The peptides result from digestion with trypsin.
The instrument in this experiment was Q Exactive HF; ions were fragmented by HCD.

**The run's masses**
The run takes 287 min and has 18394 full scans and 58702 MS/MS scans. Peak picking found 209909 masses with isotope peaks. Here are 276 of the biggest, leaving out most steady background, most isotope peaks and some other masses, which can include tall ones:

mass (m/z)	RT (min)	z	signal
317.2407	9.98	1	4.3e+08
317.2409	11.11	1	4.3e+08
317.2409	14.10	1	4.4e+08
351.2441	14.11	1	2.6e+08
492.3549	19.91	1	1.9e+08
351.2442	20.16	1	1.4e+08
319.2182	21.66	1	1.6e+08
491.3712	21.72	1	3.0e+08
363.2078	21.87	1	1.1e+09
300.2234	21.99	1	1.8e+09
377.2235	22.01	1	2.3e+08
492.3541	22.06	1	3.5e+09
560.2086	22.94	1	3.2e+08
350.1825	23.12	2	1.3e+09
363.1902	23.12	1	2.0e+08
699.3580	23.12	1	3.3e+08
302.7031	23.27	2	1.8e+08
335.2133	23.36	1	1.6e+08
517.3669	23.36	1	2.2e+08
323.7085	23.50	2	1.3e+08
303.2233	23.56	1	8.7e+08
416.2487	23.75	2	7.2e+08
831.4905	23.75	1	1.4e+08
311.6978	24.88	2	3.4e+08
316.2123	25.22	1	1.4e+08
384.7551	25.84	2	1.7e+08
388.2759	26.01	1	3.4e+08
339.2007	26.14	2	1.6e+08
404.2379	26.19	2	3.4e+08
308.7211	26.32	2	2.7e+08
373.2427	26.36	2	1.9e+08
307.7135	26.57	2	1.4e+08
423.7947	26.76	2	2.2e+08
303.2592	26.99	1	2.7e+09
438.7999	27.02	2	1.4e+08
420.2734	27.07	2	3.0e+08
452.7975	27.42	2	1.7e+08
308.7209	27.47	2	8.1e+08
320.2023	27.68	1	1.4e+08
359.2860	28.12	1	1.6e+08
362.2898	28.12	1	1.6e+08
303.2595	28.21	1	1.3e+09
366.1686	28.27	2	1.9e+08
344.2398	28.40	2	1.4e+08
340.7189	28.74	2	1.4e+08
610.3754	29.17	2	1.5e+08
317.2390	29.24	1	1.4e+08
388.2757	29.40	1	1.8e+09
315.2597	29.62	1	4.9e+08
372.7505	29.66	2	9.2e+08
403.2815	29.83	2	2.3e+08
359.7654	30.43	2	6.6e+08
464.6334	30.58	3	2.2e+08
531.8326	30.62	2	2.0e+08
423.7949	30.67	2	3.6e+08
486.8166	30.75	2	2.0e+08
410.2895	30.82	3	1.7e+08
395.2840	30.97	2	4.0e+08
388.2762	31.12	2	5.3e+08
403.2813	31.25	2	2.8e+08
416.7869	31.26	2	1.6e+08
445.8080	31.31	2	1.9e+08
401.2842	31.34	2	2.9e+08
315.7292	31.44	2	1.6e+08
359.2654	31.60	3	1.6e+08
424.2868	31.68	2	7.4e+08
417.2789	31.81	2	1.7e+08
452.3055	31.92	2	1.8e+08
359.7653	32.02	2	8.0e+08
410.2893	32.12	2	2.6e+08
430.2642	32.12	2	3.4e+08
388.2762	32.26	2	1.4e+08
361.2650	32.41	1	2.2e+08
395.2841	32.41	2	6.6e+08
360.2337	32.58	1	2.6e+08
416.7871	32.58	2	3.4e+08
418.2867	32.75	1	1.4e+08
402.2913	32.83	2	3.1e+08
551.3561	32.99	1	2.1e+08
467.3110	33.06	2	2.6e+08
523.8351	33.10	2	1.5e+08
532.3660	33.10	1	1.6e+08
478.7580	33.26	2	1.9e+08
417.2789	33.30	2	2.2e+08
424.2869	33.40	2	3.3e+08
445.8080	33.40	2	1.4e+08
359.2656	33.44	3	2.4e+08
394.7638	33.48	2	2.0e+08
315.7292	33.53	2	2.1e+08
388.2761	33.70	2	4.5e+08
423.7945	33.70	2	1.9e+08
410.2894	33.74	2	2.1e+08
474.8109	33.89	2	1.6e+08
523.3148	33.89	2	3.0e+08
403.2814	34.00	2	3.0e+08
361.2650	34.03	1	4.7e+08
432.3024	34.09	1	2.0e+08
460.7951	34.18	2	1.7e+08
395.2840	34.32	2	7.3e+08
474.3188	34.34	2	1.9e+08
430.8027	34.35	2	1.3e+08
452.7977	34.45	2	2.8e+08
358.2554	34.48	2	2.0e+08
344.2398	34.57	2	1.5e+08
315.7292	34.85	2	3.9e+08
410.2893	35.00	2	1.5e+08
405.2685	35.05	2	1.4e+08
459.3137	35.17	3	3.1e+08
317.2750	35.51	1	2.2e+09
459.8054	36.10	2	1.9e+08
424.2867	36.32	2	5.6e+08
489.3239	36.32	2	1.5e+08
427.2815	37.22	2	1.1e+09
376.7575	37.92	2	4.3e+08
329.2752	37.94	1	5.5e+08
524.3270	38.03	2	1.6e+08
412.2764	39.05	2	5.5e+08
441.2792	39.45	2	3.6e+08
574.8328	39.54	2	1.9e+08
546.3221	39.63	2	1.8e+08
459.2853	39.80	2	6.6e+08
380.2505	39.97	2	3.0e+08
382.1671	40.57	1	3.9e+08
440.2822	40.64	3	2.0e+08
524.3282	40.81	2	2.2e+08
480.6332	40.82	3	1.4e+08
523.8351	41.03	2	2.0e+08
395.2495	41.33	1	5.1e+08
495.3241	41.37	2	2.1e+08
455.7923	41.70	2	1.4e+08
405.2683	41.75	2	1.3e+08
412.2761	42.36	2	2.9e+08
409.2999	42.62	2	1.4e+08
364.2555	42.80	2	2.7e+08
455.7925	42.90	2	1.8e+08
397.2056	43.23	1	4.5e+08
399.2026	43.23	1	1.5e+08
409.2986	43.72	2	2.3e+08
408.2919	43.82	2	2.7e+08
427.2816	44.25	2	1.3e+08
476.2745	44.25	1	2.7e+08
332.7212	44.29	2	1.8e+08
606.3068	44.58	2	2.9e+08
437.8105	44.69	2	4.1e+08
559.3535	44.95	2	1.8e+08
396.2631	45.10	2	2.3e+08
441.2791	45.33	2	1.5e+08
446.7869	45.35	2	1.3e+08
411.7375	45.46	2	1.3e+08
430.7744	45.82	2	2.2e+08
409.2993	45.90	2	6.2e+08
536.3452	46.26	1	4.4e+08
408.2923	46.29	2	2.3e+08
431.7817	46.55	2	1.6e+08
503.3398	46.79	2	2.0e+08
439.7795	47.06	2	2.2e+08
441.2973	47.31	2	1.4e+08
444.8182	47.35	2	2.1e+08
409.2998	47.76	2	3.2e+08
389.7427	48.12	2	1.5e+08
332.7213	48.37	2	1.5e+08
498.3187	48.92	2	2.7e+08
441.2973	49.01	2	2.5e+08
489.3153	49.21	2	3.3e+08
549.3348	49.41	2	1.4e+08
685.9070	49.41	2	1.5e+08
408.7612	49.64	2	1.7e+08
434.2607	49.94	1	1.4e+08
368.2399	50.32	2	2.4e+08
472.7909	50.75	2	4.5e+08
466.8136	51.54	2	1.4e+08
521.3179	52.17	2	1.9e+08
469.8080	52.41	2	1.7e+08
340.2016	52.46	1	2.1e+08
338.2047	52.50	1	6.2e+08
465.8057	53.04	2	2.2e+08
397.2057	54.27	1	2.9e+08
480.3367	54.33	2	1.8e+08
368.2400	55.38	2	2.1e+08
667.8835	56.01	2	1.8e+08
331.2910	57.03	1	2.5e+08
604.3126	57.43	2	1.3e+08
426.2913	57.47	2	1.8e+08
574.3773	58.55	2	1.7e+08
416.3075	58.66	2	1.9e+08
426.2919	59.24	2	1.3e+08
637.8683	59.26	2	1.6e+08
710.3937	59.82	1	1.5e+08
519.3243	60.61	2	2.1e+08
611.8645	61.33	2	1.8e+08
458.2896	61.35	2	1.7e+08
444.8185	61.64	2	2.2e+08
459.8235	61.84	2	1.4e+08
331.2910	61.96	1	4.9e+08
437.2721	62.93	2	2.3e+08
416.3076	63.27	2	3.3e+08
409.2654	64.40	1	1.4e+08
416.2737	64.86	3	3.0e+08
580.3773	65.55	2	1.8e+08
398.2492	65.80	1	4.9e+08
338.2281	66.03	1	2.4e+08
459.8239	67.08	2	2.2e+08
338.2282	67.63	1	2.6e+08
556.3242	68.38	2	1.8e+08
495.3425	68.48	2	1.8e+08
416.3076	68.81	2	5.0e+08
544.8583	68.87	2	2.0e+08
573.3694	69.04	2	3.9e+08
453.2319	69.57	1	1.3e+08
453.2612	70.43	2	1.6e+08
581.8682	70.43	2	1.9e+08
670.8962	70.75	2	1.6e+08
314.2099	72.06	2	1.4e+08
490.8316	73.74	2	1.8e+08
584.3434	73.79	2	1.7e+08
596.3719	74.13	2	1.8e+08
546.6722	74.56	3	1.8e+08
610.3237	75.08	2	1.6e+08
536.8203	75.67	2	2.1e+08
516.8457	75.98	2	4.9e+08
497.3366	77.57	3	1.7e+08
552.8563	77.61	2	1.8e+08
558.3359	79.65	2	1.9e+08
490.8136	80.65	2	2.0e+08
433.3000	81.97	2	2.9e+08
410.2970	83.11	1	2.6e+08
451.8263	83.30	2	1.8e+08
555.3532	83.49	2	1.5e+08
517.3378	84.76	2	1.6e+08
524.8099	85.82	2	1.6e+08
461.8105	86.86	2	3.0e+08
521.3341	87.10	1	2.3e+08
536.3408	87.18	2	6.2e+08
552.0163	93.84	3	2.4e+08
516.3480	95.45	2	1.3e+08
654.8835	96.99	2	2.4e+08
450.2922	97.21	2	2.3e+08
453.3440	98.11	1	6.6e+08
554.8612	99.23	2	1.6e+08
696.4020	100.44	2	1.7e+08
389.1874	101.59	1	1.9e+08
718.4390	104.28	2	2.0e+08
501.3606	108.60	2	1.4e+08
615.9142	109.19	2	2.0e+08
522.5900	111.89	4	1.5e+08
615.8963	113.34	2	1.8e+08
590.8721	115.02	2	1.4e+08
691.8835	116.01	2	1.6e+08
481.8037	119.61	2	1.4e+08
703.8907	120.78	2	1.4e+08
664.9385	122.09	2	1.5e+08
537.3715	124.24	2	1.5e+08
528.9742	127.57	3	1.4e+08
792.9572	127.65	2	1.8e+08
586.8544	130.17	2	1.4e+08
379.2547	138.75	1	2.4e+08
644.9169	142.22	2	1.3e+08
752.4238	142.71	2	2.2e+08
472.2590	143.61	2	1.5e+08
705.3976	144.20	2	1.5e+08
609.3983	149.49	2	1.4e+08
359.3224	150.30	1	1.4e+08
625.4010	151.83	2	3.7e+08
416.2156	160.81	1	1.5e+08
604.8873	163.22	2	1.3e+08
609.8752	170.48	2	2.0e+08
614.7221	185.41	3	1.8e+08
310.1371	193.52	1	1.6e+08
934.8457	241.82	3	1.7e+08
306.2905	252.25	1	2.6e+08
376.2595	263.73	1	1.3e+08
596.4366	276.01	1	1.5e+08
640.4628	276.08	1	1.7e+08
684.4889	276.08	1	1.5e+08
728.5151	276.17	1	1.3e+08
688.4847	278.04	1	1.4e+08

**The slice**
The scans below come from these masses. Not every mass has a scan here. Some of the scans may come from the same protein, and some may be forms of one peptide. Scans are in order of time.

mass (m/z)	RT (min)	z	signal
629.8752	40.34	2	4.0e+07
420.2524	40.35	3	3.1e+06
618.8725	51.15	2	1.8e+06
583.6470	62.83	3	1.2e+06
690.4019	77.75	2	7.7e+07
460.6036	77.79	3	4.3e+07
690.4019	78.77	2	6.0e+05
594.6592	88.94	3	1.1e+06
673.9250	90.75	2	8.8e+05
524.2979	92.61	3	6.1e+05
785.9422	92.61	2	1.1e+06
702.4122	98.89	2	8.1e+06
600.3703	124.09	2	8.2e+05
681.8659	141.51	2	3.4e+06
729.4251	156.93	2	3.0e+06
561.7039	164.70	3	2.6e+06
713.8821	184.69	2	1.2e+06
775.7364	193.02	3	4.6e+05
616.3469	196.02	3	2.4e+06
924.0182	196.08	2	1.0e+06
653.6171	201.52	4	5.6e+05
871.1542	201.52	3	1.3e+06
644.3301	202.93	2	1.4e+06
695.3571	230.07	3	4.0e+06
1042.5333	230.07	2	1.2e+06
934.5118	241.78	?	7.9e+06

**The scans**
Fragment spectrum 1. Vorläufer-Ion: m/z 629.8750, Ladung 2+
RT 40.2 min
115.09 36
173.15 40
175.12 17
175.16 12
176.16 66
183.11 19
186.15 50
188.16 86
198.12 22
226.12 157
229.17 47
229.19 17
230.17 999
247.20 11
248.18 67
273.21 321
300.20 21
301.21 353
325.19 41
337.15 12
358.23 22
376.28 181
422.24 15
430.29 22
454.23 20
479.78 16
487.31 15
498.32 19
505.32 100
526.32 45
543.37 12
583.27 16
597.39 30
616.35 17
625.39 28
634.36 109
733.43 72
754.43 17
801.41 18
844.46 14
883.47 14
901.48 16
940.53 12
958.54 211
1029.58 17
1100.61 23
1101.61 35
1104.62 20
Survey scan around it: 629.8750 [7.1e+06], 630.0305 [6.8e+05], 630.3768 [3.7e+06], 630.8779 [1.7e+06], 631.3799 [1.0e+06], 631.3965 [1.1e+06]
Putative IDs:
1) [TMT6plex]-APQVEEK[TMT6plex]	99%
Peak labels: 230.17: whole tag; 301.21: b1; 273.21: a1; 958.54: y6; 376.28: y1; 226.12: PQ internal; 634.36: y3; 505.32: y2; 733.43: y4; 526.32: b3; 325.19: PQV internal; 597.39: a4; 625.39: b4; 198.12: PQ-CO internal; 454.23: PQVE internal; 498.32: a3; 616.35: y3-H2O; 754.43: b5; 583.27: PQVEE internal; 479.78: y6^2+; 487.31: y2-H2O; 422.24: y5-H2O^2+; 844.46: y5-NH3; 883.47: b6; 940.53: y6-H2O

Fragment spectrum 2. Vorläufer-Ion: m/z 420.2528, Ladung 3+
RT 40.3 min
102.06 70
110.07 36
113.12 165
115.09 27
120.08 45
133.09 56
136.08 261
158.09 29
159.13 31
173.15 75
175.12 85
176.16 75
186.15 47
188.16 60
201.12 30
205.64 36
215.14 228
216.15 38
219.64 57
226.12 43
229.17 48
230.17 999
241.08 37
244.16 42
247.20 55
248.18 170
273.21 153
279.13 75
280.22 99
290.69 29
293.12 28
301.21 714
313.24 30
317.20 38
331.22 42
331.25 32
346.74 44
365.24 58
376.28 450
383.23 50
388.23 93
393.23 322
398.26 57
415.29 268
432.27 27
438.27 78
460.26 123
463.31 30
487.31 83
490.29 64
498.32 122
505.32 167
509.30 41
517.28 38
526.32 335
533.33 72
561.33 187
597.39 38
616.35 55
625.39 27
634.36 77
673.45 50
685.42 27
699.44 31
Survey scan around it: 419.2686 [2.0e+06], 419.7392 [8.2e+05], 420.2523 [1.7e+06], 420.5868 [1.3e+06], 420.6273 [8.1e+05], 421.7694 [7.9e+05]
The same neutral mass as scan 1, at another charge and at about the same time. Recurring here: scan 1's b1, b3, b4, y1, y2 and y3.
Putative IDs:
1) [TMT6plex]-APQVEEK[TMT6plex]	99%
Peak labels: 230.17: whole tag; 301.21: b1; 376.28: y1; 526.32: b3; 505.32: y2; 273.21: a1; 498.32: a3; 487.31: y2-H2O; 634.36: y3; 102.06: imm(E); 398.26: b2; 616.35: y3-H2O; 244.16: y2-H2O^2+; 597.39: a4; 625.39: b4

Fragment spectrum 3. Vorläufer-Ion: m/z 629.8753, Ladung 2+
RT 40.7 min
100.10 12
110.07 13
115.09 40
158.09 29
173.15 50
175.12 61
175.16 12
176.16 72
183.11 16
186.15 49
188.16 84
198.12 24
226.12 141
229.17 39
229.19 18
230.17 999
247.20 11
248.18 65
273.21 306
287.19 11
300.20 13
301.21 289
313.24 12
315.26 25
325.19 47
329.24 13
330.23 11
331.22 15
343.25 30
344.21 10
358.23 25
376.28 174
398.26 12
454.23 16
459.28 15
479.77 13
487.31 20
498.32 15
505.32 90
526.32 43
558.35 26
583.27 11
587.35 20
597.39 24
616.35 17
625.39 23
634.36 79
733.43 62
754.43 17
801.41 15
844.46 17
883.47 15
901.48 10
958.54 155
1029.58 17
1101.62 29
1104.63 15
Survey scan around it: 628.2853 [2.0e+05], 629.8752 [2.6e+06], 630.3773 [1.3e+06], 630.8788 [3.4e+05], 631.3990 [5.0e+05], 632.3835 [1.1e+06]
Same neutral mass as scan 2, at another charge and at about the same time. Shared peaks include scan 2's b1, b2, b3, b4, y1, y2 and y3.
Putative IDs:
1) [TMT6plex]-APQVEEK[TMT6plex]	99%
Peak labels: 230.17: whole tag; 273.21: a1; 301.21: b1; 376.28: y1; 958.54: y6; 505.32: y2; 634.36: y3; 733.43: y4; 325.19: PQV internal; 526.32: b3; 597.39: a4; 625.39: b4; 487.31: y2-H2O; 844.46: y5-NH3; 754.43: b5; 616.35: y3-H2O; 454.23: PQVE internal; 883.47: b6; 498.32: a3; 479.77: y6^2+; 398.26: b2; 583.27: PQVEE internal

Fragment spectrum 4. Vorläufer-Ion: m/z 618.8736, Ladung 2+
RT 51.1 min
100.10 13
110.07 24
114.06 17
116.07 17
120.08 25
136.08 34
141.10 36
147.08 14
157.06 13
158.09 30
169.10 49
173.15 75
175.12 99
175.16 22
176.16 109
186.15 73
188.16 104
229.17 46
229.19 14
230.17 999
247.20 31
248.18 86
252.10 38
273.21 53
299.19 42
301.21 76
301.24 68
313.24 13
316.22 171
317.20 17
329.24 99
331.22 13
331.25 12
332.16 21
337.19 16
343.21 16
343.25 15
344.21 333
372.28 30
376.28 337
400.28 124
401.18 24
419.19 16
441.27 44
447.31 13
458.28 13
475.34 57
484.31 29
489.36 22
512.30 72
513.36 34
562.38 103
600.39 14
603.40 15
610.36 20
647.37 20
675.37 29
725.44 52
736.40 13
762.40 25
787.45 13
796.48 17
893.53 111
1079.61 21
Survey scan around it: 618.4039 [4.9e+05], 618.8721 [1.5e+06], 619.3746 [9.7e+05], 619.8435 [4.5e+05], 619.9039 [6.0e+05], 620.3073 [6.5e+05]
Putative IDs:
1) [TMT6plex]-NPAYSVK[TMT6plex]	99%
Peak labels: 230.17: whole tag; 376.28: y1; 344.21: b1; 316.22: a1; 893.53: y6; 562.38: y3; 512.30: b3; 475.34: y2; 725.44: y4; 441.27: b2; 136.08: imm(Y); 484.31: a3; 675.37: b4; 762.40: b5; 332.16: PAY internal; 647.37: a4; 610.36: p-NH3^2+; 796.48: y5; 419.19: PAYS internal

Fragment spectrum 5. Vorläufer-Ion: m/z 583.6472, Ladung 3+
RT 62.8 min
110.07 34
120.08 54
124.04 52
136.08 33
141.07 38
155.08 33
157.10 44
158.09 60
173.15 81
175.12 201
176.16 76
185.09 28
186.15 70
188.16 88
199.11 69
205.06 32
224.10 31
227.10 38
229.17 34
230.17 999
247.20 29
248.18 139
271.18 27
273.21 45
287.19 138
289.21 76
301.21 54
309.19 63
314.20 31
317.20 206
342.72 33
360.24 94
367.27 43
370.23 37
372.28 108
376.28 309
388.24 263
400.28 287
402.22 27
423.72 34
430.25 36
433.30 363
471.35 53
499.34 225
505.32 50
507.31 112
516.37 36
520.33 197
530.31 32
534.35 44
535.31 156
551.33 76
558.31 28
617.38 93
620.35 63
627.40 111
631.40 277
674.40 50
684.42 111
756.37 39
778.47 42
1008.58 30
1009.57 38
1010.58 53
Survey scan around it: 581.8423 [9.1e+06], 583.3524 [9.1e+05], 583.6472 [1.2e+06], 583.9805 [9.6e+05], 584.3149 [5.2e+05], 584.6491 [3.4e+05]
Putative IDs:
1) [TMT6plex]-GLVQGM[Oxidation]DEGP[Oxidation]AGK[TMT6plex]	45%
Peak labels: 230.17: whole tag; 433.30: y2; 376.28: y1; 400.28: b2; 499.34: b3; 287.19: b1; 627.40: b4; 684.42: b5; 372.28: a2; 617.38: y4; 309.19: y4^2+; 471.35: a3; 674.40: y5

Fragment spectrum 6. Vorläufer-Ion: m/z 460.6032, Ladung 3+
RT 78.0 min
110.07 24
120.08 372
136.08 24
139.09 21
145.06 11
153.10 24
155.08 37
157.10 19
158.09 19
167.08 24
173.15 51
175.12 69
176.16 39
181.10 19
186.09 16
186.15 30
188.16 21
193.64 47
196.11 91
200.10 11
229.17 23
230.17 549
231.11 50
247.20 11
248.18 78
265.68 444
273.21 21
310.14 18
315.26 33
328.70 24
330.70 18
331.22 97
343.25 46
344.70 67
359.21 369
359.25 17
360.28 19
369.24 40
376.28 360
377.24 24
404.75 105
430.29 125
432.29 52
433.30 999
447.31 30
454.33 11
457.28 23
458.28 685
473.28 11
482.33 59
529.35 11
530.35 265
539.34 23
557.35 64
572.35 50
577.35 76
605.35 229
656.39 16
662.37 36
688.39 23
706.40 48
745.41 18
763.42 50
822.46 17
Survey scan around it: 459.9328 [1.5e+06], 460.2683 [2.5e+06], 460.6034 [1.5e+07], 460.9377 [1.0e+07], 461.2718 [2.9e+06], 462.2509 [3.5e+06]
Putative IDs:
1) [TMT6plex]-EVFTGSPGK[TMT6plex]	99%
Peak labels: 433.30: y2; 458.28: b2; 230.17: whole tag; 265.68: y3^2+; 120.08: imm(F); 359.21: b1; 376.28: y1; 530.35: y3; 605.35: b3; 430.29: a2; 331.22: a1; 577.35: a3; 763.42: b5; 706.40: b4; 155.08: PG internal; 328.70: y5-H2O^2+; 688.39: b4-H2O; 745.41: b5-H2O; 359.25: y1-NH3; 656.39: y5-H2O; 145.06: GS internal

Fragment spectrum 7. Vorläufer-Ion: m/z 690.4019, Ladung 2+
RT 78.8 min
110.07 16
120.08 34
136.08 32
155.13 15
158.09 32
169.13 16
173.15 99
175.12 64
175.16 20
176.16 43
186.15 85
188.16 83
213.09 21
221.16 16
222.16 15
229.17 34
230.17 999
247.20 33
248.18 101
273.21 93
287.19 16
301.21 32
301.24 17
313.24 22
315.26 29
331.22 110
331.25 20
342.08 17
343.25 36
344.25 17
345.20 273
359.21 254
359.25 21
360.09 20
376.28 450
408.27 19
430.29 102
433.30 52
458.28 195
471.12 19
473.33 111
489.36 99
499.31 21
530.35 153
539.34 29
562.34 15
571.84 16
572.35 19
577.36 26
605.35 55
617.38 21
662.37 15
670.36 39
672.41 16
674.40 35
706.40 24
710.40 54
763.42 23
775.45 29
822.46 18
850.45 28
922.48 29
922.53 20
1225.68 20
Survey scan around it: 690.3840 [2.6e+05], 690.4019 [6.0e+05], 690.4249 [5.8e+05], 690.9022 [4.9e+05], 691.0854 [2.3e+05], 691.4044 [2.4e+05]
Same neutral mass as scan 6, in a different charge state. Shared peaks include that scan's b1, b2, b3, b4, b5, y1, y2 and y3.
Putative IDs:
1) [TMT6plex]-EVFTGSPGK[TMT6plex]	99%
Peak labels: 230.17: whole tag; 376.28: y1; 359.21: b1; 458.28: b2; 530.35: y3; 331.22: a1; 430.29: a2; 605.35: b3; 433.30: y2; 674.40: y5; 120.08: imm(F); 775.45: y6; 850.45: b6; 577.36: a3; 706.40: b4; 763.42: b5; 617.38: y4; 359.25: y1-NH3; 822.46: a6

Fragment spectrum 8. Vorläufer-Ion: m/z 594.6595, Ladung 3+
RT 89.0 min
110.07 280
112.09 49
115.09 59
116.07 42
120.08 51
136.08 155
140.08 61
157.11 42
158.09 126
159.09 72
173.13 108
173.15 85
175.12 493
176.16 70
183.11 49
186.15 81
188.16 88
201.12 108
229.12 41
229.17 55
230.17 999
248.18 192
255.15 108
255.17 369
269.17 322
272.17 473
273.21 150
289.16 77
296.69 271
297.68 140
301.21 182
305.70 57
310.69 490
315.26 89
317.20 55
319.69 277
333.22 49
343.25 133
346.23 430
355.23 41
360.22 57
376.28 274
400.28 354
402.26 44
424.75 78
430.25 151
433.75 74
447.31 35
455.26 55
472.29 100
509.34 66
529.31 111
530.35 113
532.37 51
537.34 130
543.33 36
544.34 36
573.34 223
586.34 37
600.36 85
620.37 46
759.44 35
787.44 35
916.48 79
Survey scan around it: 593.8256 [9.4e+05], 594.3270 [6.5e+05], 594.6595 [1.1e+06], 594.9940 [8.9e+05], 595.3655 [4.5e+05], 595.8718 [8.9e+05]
Putative IDs:
1) [TMT6plex]-IGHTVEVEDTPSIR	99%
Peak labels: 230.17: whole tag; 175.12: y1; 310.69: b4-H2O^2+; 400.28: b2; 269.17: b3^2+; 110.07: imm(H); 319.69: b4^2+; 573.34: y5; 343.25: b1; 537.34: b3; 158.09: y1-NH3; 472.29: y4; 315.26: a1; 916.48: y8; 424.75: b6-H2O^2+; 433.75: b6^2+; 509.34: a3; 360.22: b5-H2O^2+; 455.26: y4-NH3; 112.09: imm(R-NH3); 620.37: b4-H2O; 157.11: y1-H2O

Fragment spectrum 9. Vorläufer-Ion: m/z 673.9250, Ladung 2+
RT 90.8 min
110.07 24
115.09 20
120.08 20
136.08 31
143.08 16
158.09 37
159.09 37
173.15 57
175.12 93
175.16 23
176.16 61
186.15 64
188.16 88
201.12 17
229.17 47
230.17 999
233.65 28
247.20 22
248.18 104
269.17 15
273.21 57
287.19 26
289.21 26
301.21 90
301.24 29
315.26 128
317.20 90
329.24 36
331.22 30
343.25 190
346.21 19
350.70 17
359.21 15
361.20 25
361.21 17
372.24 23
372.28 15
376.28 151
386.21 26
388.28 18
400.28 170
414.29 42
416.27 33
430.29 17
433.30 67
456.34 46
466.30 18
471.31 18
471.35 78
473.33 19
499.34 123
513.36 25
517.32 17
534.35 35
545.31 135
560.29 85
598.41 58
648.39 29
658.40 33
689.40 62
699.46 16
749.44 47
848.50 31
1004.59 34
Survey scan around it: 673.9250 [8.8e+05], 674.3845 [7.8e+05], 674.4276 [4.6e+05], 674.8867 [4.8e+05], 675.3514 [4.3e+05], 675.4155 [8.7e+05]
Putative IDs:
1) [TMT6plex]-LGVVTNTGK[TMT6plex]	99%
Peak labels: 230.17: whole tag; 343.25: b1; 400.28: b2; 376.28: y1; 315.26: a1; 499.34: b3; 471.35: a3; 433.30: y2; 598.41: b4; 749.44: y5; 534.35: y3; 1004.59: y8; 416.27: y2-NH3; 848.50: y6; 648.39: y4; 517.32: y3-NH3; 699.46: b5; 372.28: a2

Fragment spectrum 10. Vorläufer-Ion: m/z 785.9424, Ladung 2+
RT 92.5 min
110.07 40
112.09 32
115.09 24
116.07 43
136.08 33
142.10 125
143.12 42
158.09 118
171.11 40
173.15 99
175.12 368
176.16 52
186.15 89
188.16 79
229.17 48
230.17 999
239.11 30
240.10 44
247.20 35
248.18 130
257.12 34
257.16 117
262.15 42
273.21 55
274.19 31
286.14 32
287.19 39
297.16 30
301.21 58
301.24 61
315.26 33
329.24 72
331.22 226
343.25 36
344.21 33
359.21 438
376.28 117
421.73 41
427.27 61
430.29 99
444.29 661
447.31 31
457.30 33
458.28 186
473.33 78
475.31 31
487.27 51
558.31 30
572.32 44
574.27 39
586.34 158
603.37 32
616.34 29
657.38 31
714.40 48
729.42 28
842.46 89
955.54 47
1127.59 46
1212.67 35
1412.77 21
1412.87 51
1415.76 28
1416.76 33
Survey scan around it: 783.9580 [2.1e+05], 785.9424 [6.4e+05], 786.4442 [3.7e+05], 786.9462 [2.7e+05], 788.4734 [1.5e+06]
Putative IDs:
1) [TMT6plex]-EVQQQLGDGIVR	99%
Peak labels: 230.17: whole tag; 444.29: y4; 359.21: b1; 175.12: y1; 331.22: a1; 458.28: b2; 586.34: b3; 158.09: y1-NH3; 257.16: y2-NH3; 430.29: a2; 842.46: b5; 427.27: y4-NH3; 714.40: b4; 955.54: b6; 1127.59: b8; 143.12: LG-CO internal; 171.11: LG internal; 1212.67: y11; 257.12: QQ internal; 286.14: LGD internal; 112.09: imm(R-NH3); 274.19: y2; 616.34: y6; 729.42: y7

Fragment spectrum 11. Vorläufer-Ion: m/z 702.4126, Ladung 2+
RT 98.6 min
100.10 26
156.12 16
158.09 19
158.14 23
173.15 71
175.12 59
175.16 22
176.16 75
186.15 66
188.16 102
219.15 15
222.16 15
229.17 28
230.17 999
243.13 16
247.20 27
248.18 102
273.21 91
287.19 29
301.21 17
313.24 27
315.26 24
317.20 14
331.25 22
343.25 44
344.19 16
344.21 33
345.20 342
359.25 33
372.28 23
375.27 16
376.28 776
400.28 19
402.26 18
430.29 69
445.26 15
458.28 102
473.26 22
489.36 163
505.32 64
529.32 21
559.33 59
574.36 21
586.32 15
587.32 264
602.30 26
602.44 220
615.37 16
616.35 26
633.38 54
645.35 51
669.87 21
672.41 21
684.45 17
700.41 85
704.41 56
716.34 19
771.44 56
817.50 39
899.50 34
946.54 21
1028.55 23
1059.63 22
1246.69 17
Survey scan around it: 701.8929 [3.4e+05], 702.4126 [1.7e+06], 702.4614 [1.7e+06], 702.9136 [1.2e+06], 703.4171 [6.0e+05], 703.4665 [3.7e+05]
Putative IDs:
1) [TMT6plex]-DLELAQEK[TMT6plex]	99%
Peak labels: 230.17: whole tag; 376.28: y1; 345.20: b1; 587.32: b3; 458.28: b2; 700.41: b4; 430.29: a2; 505.32: y2; 559.33: a3; 704.41: y4; 771.44: b5; 633.38: y3; 817.50: y5; 899.50: b6; 359.25: y1-NH3; 616.35: y3-NH3; 1028.55: b7; 1059.63: y7; 672.41: a4; 946.54: y6; 243.13: LE internal; 344.19: y4-NH3^2+; 615.37: y3-H2O; 317.20: a1

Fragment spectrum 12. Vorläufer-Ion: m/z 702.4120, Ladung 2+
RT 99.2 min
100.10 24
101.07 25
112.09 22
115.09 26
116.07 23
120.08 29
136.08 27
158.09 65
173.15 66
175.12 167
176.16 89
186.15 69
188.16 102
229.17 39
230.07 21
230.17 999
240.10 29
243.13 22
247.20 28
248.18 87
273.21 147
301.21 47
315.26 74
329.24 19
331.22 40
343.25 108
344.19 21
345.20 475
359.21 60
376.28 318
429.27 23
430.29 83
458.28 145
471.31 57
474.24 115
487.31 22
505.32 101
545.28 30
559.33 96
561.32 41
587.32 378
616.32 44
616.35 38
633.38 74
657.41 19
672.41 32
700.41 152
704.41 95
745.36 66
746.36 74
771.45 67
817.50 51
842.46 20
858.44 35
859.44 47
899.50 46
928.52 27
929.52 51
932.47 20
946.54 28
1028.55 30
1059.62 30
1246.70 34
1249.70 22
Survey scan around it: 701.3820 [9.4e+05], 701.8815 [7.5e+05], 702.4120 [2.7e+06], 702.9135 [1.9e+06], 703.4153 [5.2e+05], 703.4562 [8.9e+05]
Same precursor as scan 11. The peaks in common include that scan's b7, y1, y2, y3, y4, y5, y6 and y7.
Putative IDs:
1) [TMT6plex]-DLELAQEK[TMT6plex]	99%
Peak labels: 230.17: whole tag; 345.20: b1; 587.32: b3; 376.28: y1; 700.41: b4; 458.28: b2; 505.32: y2; 559.33: a3; 704.41: y4; 430.29: a2; 633.38: y3; 771.45: b5; 817.50: y5; 899.50: b6; 616.35: y3-NH3; 672.41: a4; 1059.62: y7; 1028.55: b7; 946.54: y6; 928.52: y6-H2O; 101.07: imm(Q); 487.31: y2-H2O; 243.13: LE internal; 344.19: y4-NH3^2+

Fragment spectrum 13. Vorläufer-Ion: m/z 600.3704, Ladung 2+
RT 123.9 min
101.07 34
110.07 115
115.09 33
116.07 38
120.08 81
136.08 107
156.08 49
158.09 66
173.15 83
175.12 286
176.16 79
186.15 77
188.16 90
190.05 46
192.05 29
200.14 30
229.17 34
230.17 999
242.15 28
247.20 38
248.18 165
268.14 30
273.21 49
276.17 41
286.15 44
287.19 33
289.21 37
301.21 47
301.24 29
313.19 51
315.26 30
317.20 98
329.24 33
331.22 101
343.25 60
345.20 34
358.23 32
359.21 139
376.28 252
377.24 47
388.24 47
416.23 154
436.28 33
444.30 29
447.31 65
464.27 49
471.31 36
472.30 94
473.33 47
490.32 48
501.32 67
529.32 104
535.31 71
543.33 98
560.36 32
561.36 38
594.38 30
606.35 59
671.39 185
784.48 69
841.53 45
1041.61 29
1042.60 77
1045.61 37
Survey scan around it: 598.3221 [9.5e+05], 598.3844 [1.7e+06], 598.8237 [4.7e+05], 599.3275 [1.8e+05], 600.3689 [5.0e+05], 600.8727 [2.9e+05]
Putative IDs:
1) [TMT6plex]-ELAQLIQR	99%
Peak labels: 230.17: whole tag; 175.12: y1; 671.39: b4; 359.21: b1; 331.22: a1; 543.33: b3; 472.30: b2; 784.48: b5; 158.09: y1-NH3; 313.19: LAQ internal; 841.53: y7; 286.15: y2-NH3; 101.07: imm(Q); 444.30: a2

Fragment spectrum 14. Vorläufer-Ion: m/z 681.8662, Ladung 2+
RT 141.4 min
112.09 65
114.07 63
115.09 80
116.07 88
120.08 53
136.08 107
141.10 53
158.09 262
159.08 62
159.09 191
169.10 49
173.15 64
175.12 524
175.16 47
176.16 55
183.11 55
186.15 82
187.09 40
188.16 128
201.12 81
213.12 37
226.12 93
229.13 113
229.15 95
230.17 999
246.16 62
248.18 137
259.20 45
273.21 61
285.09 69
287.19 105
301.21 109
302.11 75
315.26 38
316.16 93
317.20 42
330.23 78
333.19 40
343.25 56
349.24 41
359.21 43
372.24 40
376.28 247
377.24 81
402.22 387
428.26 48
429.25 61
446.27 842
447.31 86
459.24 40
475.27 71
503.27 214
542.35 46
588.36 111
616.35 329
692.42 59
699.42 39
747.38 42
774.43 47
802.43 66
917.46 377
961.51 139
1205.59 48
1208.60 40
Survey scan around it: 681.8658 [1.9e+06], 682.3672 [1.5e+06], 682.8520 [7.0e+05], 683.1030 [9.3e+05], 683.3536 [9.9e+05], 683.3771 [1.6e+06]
Putative IDs:
1) [TMT6plex]-GDTLWDISAR	99%
Peak labels: 230.17: whole tag; 446.27: y4; 175.12: y1; 402.22: b2; 917.46: b6; 616.35: b4; 158.09: y1-NH3; 503.27: b3; 159.09: imm(W); 961.51: y8; 229.13: y2-NH3; 588.36: a4; 287.19: b1; 316.16: y3-NH3; 201.12: IS internal; 302.11: WD internal; 475.27: a3; 802.43: b5; 112.09: imm(R-NH3); 246.16: y2; 159.08: SA internal; 429.25: y4-NH3; 183.11: IS-H2O internal; 428.26: y4-H2O; 774.43: a5; 259.20: a1; 747.38: y6; 333.19: y3

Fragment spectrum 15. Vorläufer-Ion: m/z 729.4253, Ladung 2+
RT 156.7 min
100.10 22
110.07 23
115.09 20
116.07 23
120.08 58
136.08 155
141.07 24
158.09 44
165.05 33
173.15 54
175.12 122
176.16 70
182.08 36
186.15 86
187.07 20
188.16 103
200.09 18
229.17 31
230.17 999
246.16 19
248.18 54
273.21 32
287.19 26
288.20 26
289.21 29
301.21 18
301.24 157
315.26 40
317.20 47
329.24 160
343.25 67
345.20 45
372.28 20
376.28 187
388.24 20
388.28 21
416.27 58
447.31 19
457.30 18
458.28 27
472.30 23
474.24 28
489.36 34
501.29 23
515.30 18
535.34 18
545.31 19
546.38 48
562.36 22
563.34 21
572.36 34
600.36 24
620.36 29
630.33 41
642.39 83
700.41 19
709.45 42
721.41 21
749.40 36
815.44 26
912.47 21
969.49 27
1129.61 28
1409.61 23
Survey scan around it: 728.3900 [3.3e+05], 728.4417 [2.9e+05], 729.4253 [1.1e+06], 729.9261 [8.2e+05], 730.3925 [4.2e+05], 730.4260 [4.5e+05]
Putative IDs:
1) [TMT6plex]-VSFGEYGLK[TMT6plex]	99%
Peak labels: 230.17: whole tag; 376.28: y1; 329.24: b1; 301.24: a1; 136.08: imm(Y); 416.27: b2; 120.08: imm(F); 546.38: y3; 709.45: y4; 749.40: b5; 489.36: y2; 620.36: b4; 1129.61: y8; 969.49: b7; 721.41: a5; 388.28: a2; 563.34: b3; 912.47: b6; 535.34: a3

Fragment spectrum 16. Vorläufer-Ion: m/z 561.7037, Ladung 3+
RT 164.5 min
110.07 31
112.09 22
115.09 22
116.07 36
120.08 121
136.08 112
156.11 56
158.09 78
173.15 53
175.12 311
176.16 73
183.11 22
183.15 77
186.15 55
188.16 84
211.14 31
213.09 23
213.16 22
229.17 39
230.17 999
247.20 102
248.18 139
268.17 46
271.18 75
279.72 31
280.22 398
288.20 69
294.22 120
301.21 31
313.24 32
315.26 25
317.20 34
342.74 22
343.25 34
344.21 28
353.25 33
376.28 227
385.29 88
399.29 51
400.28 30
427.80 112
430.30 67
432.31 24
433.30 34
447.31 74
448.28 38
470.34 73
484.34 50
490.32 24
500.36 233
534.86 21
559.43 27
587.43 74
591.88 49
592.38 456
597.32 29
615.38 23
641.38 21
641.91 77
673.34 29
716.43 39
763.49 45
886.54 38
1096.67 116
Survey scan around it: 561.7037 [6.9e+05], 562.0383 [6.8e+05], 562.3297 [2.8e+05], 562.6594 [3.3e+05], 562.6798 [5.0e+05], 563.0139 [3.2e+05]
Putative IDs:
1) [TMT6plex]-K[TMT6plex]PLGITDVILR	99%
Peak labels: 230.17: whole tag; 592.38: b7^2+; 175.12: y1; 500.36: y4; 294.22: b1^2+; 1096.67: y10; 427.80: b4^2+; 158.09: y1-NH3; 641.91: b8^2+; 271.18: y2-NH3; 587.43: b1; 288.20: y2; 399.29: b3^2+; 484.34: b5^2+; 268.17: PLG internal; 716.43: y6; 886.54: y8; 597.32: PLGITD internal; 559.43: a1; 615.38: y5; 112.09: imm(R-NH3); 342.74: b2^2+; 534.86: b6^2+

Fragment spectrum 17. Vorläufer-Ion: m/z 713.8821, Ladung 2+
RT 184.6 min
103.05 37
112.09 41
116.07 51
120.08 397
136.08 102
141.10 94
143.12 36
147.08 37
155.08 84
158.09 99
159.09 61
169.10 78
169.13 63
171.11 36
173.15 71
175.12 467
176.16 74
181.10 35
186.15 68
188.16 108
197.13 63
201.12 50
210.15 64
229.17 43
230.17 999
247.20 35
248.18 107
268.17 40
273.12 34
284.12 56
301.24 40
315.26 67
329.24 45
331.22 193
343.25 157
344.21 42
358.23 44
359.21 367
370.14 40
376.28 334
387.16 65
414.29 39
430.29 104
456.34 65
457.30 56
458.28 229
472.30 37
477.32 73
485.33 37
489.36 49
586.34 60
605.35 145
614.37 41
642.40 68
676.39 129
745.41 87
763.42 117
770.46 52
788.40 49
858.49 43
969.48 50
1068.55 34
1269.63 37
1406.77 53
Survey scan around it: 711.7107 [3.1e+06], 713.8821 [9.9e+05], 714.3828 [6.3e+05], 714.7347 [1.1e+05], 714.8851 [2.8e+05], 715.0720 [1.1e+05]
Putative IDs:
1) [TMT6plex]-EVFASLFNDR	99%
Peak labels: 230.17: whole tag; 175.12: y1; 120.08: imm(F); 359.21: b1; 458.28: b2; 331.22: a1; 605.35: b3; 676.39: b4; 763.42: b5; 430.29: a2; 158.09: y1-NH3; 745.41: b5-H2O; 387.16: y3-NH3; 969.48: y8; 858.49: b6-H2O; 112.09: imm(R-NH3); 1068.55: y9; 273.12: y2-NH3

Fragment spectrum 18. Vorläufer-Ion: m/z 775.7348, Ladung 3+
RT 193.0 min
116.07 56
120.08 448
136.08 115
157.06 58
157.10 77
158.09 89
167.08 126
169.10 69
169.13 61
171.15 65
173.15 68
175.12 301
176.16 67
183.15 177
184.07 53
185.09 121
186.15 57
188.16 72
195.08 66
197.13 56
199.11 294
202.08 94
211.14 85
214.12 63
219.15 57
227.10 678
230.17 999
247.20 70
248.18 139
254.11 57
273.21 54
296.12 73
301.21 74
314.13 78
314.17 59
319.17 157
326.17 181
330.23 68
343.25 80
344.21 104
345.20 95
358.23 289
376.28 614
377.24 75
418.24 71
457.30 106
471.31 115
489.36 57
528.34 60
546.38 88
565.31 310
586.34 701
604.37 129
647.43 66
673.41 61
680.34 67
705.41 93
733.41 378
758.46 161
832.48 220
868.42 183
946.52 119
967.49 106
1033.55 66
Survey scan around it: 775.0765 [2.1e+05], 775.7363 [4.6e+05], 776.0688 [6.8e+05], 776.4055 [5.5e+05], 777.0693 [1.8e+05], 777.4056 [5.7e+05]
Putative IDs:
1) [TMT6plex]-QIDFVNSPEVVSTDFVGSR	99%
Peak labels: 230.17: whole tag; 586.34: b3; 120.08: imm(F); 733.41: b4; 565.31: y5; 175.12: y1; 358.23: b1; 832.48: b5; 868.42: y8; 326.17: PEV internal; 319.17: y3; 946.52: b6; 471.31: b2; 967.49: y9; 705.41: a4; 158.09: y1-NH3; 314.13: SPE internal; 296.12: SPE-H2O internal; 418.24: y4; 330.23: a1; 680.34: y6; 1033.55: b7

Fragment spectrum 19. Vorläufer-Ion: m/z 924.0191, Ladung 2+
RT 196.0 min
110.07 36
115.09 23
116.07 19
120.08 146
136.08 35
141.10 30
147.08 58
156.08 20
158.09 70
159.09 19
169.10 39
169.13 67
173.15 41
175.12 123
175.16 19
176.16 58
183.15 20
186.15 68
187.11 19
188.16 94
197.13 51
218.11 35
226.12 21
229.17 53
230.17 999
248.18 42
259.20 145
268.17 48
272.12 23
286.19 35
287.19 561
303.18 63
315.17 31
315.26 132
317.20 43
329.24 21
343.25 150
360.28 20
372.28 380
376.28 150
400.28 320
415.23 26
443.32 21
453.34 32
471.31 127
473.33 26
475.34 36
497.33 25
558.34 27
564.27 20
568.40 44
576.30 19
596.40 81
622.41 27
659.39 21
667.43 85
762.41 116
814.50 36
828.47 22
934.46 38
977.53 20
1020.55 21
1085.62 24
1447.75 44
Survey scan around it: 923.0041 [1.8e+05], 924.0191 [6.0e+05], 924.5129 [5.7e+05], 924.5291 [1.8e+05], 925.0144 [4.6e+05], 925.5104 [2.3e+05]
Putative IDs:
1) [TMT6plex]-GLPVAFVGDVVGTGSSR	99%
Peak labels: 230.17: whole tag; 287.19: b1; 372.28: a2; 400.28: b2; 120.08: imm(F); 259.20: a1; 175.12: y1; 762.41: y8; 667.43: b5; 596.40: b4; 158.09: y1-NH3; 169.13: PV-CO internal; 197.13: PV internal; 268.17: PVA internal; 568.40: a4; 1447.75: y15; 934.46: y10; 814.50: b6; 315.17: VGTG internal; 415.23: PVAF internal; 497.33: b3; 1085.62: b9; 272.12: VGD internal; 564.27: y6

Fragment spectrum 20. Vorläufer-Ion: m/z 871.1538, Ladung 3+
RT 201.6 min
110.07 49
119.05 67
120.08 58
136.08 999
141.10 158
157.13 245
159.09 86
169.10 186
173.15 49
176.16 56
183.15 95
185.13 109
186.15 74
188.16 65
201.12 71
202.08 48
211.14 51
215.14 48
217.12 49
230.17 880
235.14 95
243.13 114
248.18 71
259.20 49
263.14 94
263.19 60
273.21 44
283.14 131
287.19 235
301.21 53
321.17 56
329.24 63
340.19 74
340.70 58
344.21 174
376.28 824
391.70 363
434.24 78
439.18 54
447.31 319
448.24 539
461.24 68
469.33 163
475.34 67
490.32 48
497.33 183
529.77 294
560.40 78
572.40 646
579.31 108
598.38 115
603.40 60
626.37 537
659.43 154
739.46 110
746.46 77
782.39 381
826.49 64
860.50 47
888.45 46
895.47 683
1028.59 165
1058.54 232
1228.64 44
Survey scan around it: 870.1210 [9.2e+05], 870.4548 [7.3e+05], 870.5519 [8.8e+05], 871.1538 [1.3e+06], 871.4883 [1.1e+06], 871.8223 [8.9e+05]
Putative IDs:
1) [TMT6plex]-NPPEDIYVAIEIPANSSPVK[TMT6plex]	99%
Peak labels: 136.08: imm(Y); 230.17: whole tag; 376.28: y1; 895.47: b6; 572.40: y3; 782.39: b5; 1058.54: b7; 344.21: b1; 1028.59: y8; 659.43: y4; 283.14: PAN internal; 746.46: y5; 340.19: EIP internal; 475.34: y2; 439.18: PPED internal; 860.50: y6; 1228.64: b9

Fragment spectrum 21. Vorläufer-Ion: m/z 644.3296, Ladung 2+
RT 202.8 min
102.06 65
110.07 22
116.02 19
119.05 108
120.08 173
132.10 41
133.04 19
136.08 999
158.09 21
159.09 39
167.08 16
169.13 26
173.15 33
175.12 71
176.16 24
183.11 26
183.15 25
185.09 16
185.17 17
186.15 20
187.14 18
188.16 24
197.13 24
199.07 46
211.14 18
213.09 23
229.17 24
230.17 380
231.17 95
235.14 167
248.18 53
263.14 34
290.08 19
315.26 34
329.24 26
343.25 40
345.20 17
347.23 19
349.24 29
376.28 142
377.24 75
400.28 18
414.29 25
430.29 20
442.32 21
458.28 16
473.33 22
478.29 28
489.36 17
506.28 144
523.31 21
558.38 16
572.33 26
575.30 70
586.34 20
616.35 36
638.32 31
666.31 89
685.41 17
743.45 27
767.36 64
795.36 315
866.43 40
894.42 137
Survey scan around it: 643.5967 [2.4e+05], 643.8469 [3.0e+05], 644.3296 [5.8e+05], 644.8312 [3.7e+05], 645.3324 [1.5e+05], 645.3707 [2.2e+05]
Putative IDs:
1) [TMT6plex]-FEC[Carbamidomethyl]EVYVL	99%
Peak labels: 136.08: imm(Y); 230.17: whole tag; 795.36: b4; 120.08: imm(F); 235.14: VY-CO internal; 506.28: b2; 894.42: b5; 231.17: y2; 666.31: b3; 377.24: b1; 102.06: imm(E); 767.36: a4; 132.10: y1; 866.43: a5; 263.14: VY internal; 638.32: a3; 349.24: a1; 478.29: a2; 290.08: EC[Carbamidomethyl] internal; 133.04: imm(C(cam))

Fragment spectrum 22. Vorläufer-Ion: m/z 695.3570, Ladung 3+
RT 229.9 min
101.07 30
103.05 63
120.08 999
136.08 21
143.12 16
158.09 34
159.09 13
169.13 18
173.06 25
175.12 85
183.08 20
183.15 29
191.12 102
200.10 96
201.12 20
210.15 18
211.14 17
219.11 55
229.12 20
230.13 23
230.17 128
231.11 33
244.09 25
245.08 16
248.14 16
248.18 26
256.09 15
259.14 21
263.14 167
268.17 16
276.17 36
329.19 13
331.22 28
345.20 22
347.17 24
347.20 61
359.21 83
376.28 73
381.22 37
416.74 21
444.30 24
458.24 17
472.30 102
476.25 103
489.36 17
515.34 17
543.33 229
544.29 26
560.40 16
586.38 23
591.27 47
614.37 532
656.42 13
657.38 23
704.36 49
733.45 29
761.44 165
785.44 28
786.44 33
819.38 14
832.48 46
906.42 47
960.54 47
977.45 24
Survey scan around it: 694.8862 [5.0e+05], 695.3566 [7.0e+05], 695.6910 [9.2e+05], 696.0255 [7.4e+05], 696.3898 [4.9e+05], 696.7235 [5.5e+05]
Putative IDs:
1) [TMT6plex]-ELAAFAQFASDLDEATR	99%
Peak labels: 120.08: imm(F); 614.37: b4; 543.33: b3; 761.44: b5; 230.17: whole tag; 476.25: y4; 472.30: b2; 191.12: AF-CO internal; 200.10: AQ internal; 175.12: y1; 359.21: b1; 347.20: y3; 219.11: AF internal; 704.36: y6; 591.27: y5; 960.54: b7; 906.42: y8; 832.48: b6; 276.17: y2; 158.09: y1-NH3; 101.07: imm(Q); 733.45: a5; 331.22: a1; 977.45: y9; 444.30: a2; 347.17: FAQ internal; 586.38: a4; 259.14: y2-NH3; 229.12: DL internal; 201.12: DL-CO internal; 515.34: a3; 458.24: y4-H2O; 245.08: DE internal; 819.38: y7; 329.19: y3-H2O

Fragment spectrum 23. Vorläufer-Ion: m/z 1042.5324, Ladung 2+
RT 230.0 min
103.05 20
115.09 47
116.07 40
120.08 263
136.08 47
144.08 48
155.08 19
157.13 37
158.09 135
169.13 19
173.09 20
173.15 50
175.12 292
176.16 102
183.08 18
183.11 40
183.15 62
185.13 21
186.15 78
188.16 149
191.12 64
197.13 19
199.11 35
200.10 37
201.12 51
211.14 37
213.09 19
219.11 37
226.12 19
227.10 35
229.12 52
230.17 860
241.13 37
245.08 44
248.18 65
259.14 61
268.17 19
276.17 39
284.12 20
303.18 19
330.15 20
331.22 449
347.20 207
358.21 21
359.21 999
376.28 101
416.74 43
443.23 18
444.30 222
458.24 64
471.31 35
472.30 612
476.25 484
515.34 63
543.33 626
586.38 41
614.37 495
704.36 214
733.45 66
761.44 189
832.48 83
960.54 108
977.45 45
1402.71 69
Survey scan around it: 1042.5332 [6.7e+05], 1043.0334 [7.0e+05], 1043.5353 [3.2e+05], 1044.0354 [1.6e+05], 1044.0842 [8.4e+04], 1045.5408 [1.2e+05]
Same neutral mass as scan 22, in a different charge state and at about the same time. Recurring here: scan 22's b6, b7, y1, y2, y3, y4, y6 and y9.
Putative IDs:
1) [TMT6plex]-ELAAFAQFASDLDEATR	99%
Peak labels: 359.21: b1; 230.17: whole tag; 543.33: b3; 472.30: b2; 614.37: b4; 476.25: y4; 331.22: a1; 175.12: y1; 120.08: imm(F); 444.30: a2; 704.36: y6; 347.20: y3; 761.44: b5; 158.09: y1-NH3; 960.54: b7; 832.48: b6; 733.45: a5; 458.24: y4-H2O; 191.12: AF-CO internal; 515.34: a3; 259.14: y2-NH3; 229.12: DL internal; 201.12: DL-CO internal; 977.45: y9; 245.08: DE internal; 586.38: a4; 276.17: y2; 219.11: AF internal; 200.10: AQ internal; 157.13: LA-CO internal; 185.13: LA internal; 173.09: AT internal; 155.08: AT-H2O internal

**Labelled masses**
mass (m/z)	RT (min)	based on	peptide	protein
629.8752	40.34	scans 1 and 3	[TMT6plex]-APQVEEK[TMT6plex]	-
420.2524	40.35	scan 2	[TMT6plex]-APQVEEK[TMT6plex]	-
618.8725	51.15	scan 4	[TMT6plex]-NPAYSVK[TMT6plex]	-
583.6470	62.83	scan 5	[TMT6plex]-GLVQGM[Oxidation]DEGP[Oxidation]AGK[TMT6plex] (only a guess)	-
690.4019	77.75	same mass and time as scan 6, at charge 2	[TMT6plex]-EVFTGSPGK[TMT6plex]	atpB
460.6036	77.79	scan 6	[TMT6plex]-EVFTGSPGK[TMT6plex]	atpB
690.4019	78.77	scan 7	[TMT6plex]-EVFTGSPGK[TMT6plex]	atpB
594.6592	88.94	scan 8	[TMT6plex]-IGHTVEVEDTPSIR	-
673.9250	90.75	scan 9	[TMT6plex]-LGVVTNTGK[TMT6plex]	-
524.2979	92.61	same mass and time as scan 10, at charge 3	[TMT6plex]-EVQQQLGDGIVR	-
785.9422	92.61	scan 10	[TMT6plex]-EVQQQLGDGIVR	-
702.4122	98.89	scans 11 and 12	[TMT6plex]-DLELAQEK[TMT6plex]	-
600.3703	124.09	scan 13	[TMT6plex]-ELAQLIQR	-
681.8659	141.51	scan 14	[TMT6plex]-GDTLWDISAR	-
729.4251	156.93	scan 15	[TMT6plex]-VSFGEYGLK[TMT6plex]	-
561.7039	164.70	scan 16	[TMT6plex]-K[TMT6plex]PLGITDVILR	-
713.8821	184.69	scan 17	[TMT6plex]-EVFASLFNDR	-
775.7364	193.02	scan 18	[TMT6plex]-QIDFVNSPEVVSTDFVGSR	-
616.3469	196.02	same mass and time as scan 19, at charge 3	[TMT6plex]-GLPVAFVGDVVGTGSSR	-
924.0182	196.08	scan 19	[TMT6plex]-GLPVAFVGDVVGTGSSR	-
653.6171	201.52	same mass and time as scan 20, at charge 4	[TMT6plex]-NPPEDIYVAIEIPANSSPVK[TMT6plex]	-
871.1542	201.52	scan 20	[TMT6plex]-NPPEDIYVAIEIPANSSPVK[TMT6plex]	-
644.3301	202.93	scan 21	[TMT6plex]-FEC[Carbamidomethyl]EVYVL	-
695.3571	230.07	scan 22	[TMT6plex]-ELAAFAQFASDLDEATR	-
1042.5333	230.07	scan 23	[TMT6plex]-ELAAFAQFASDLDEATR	-
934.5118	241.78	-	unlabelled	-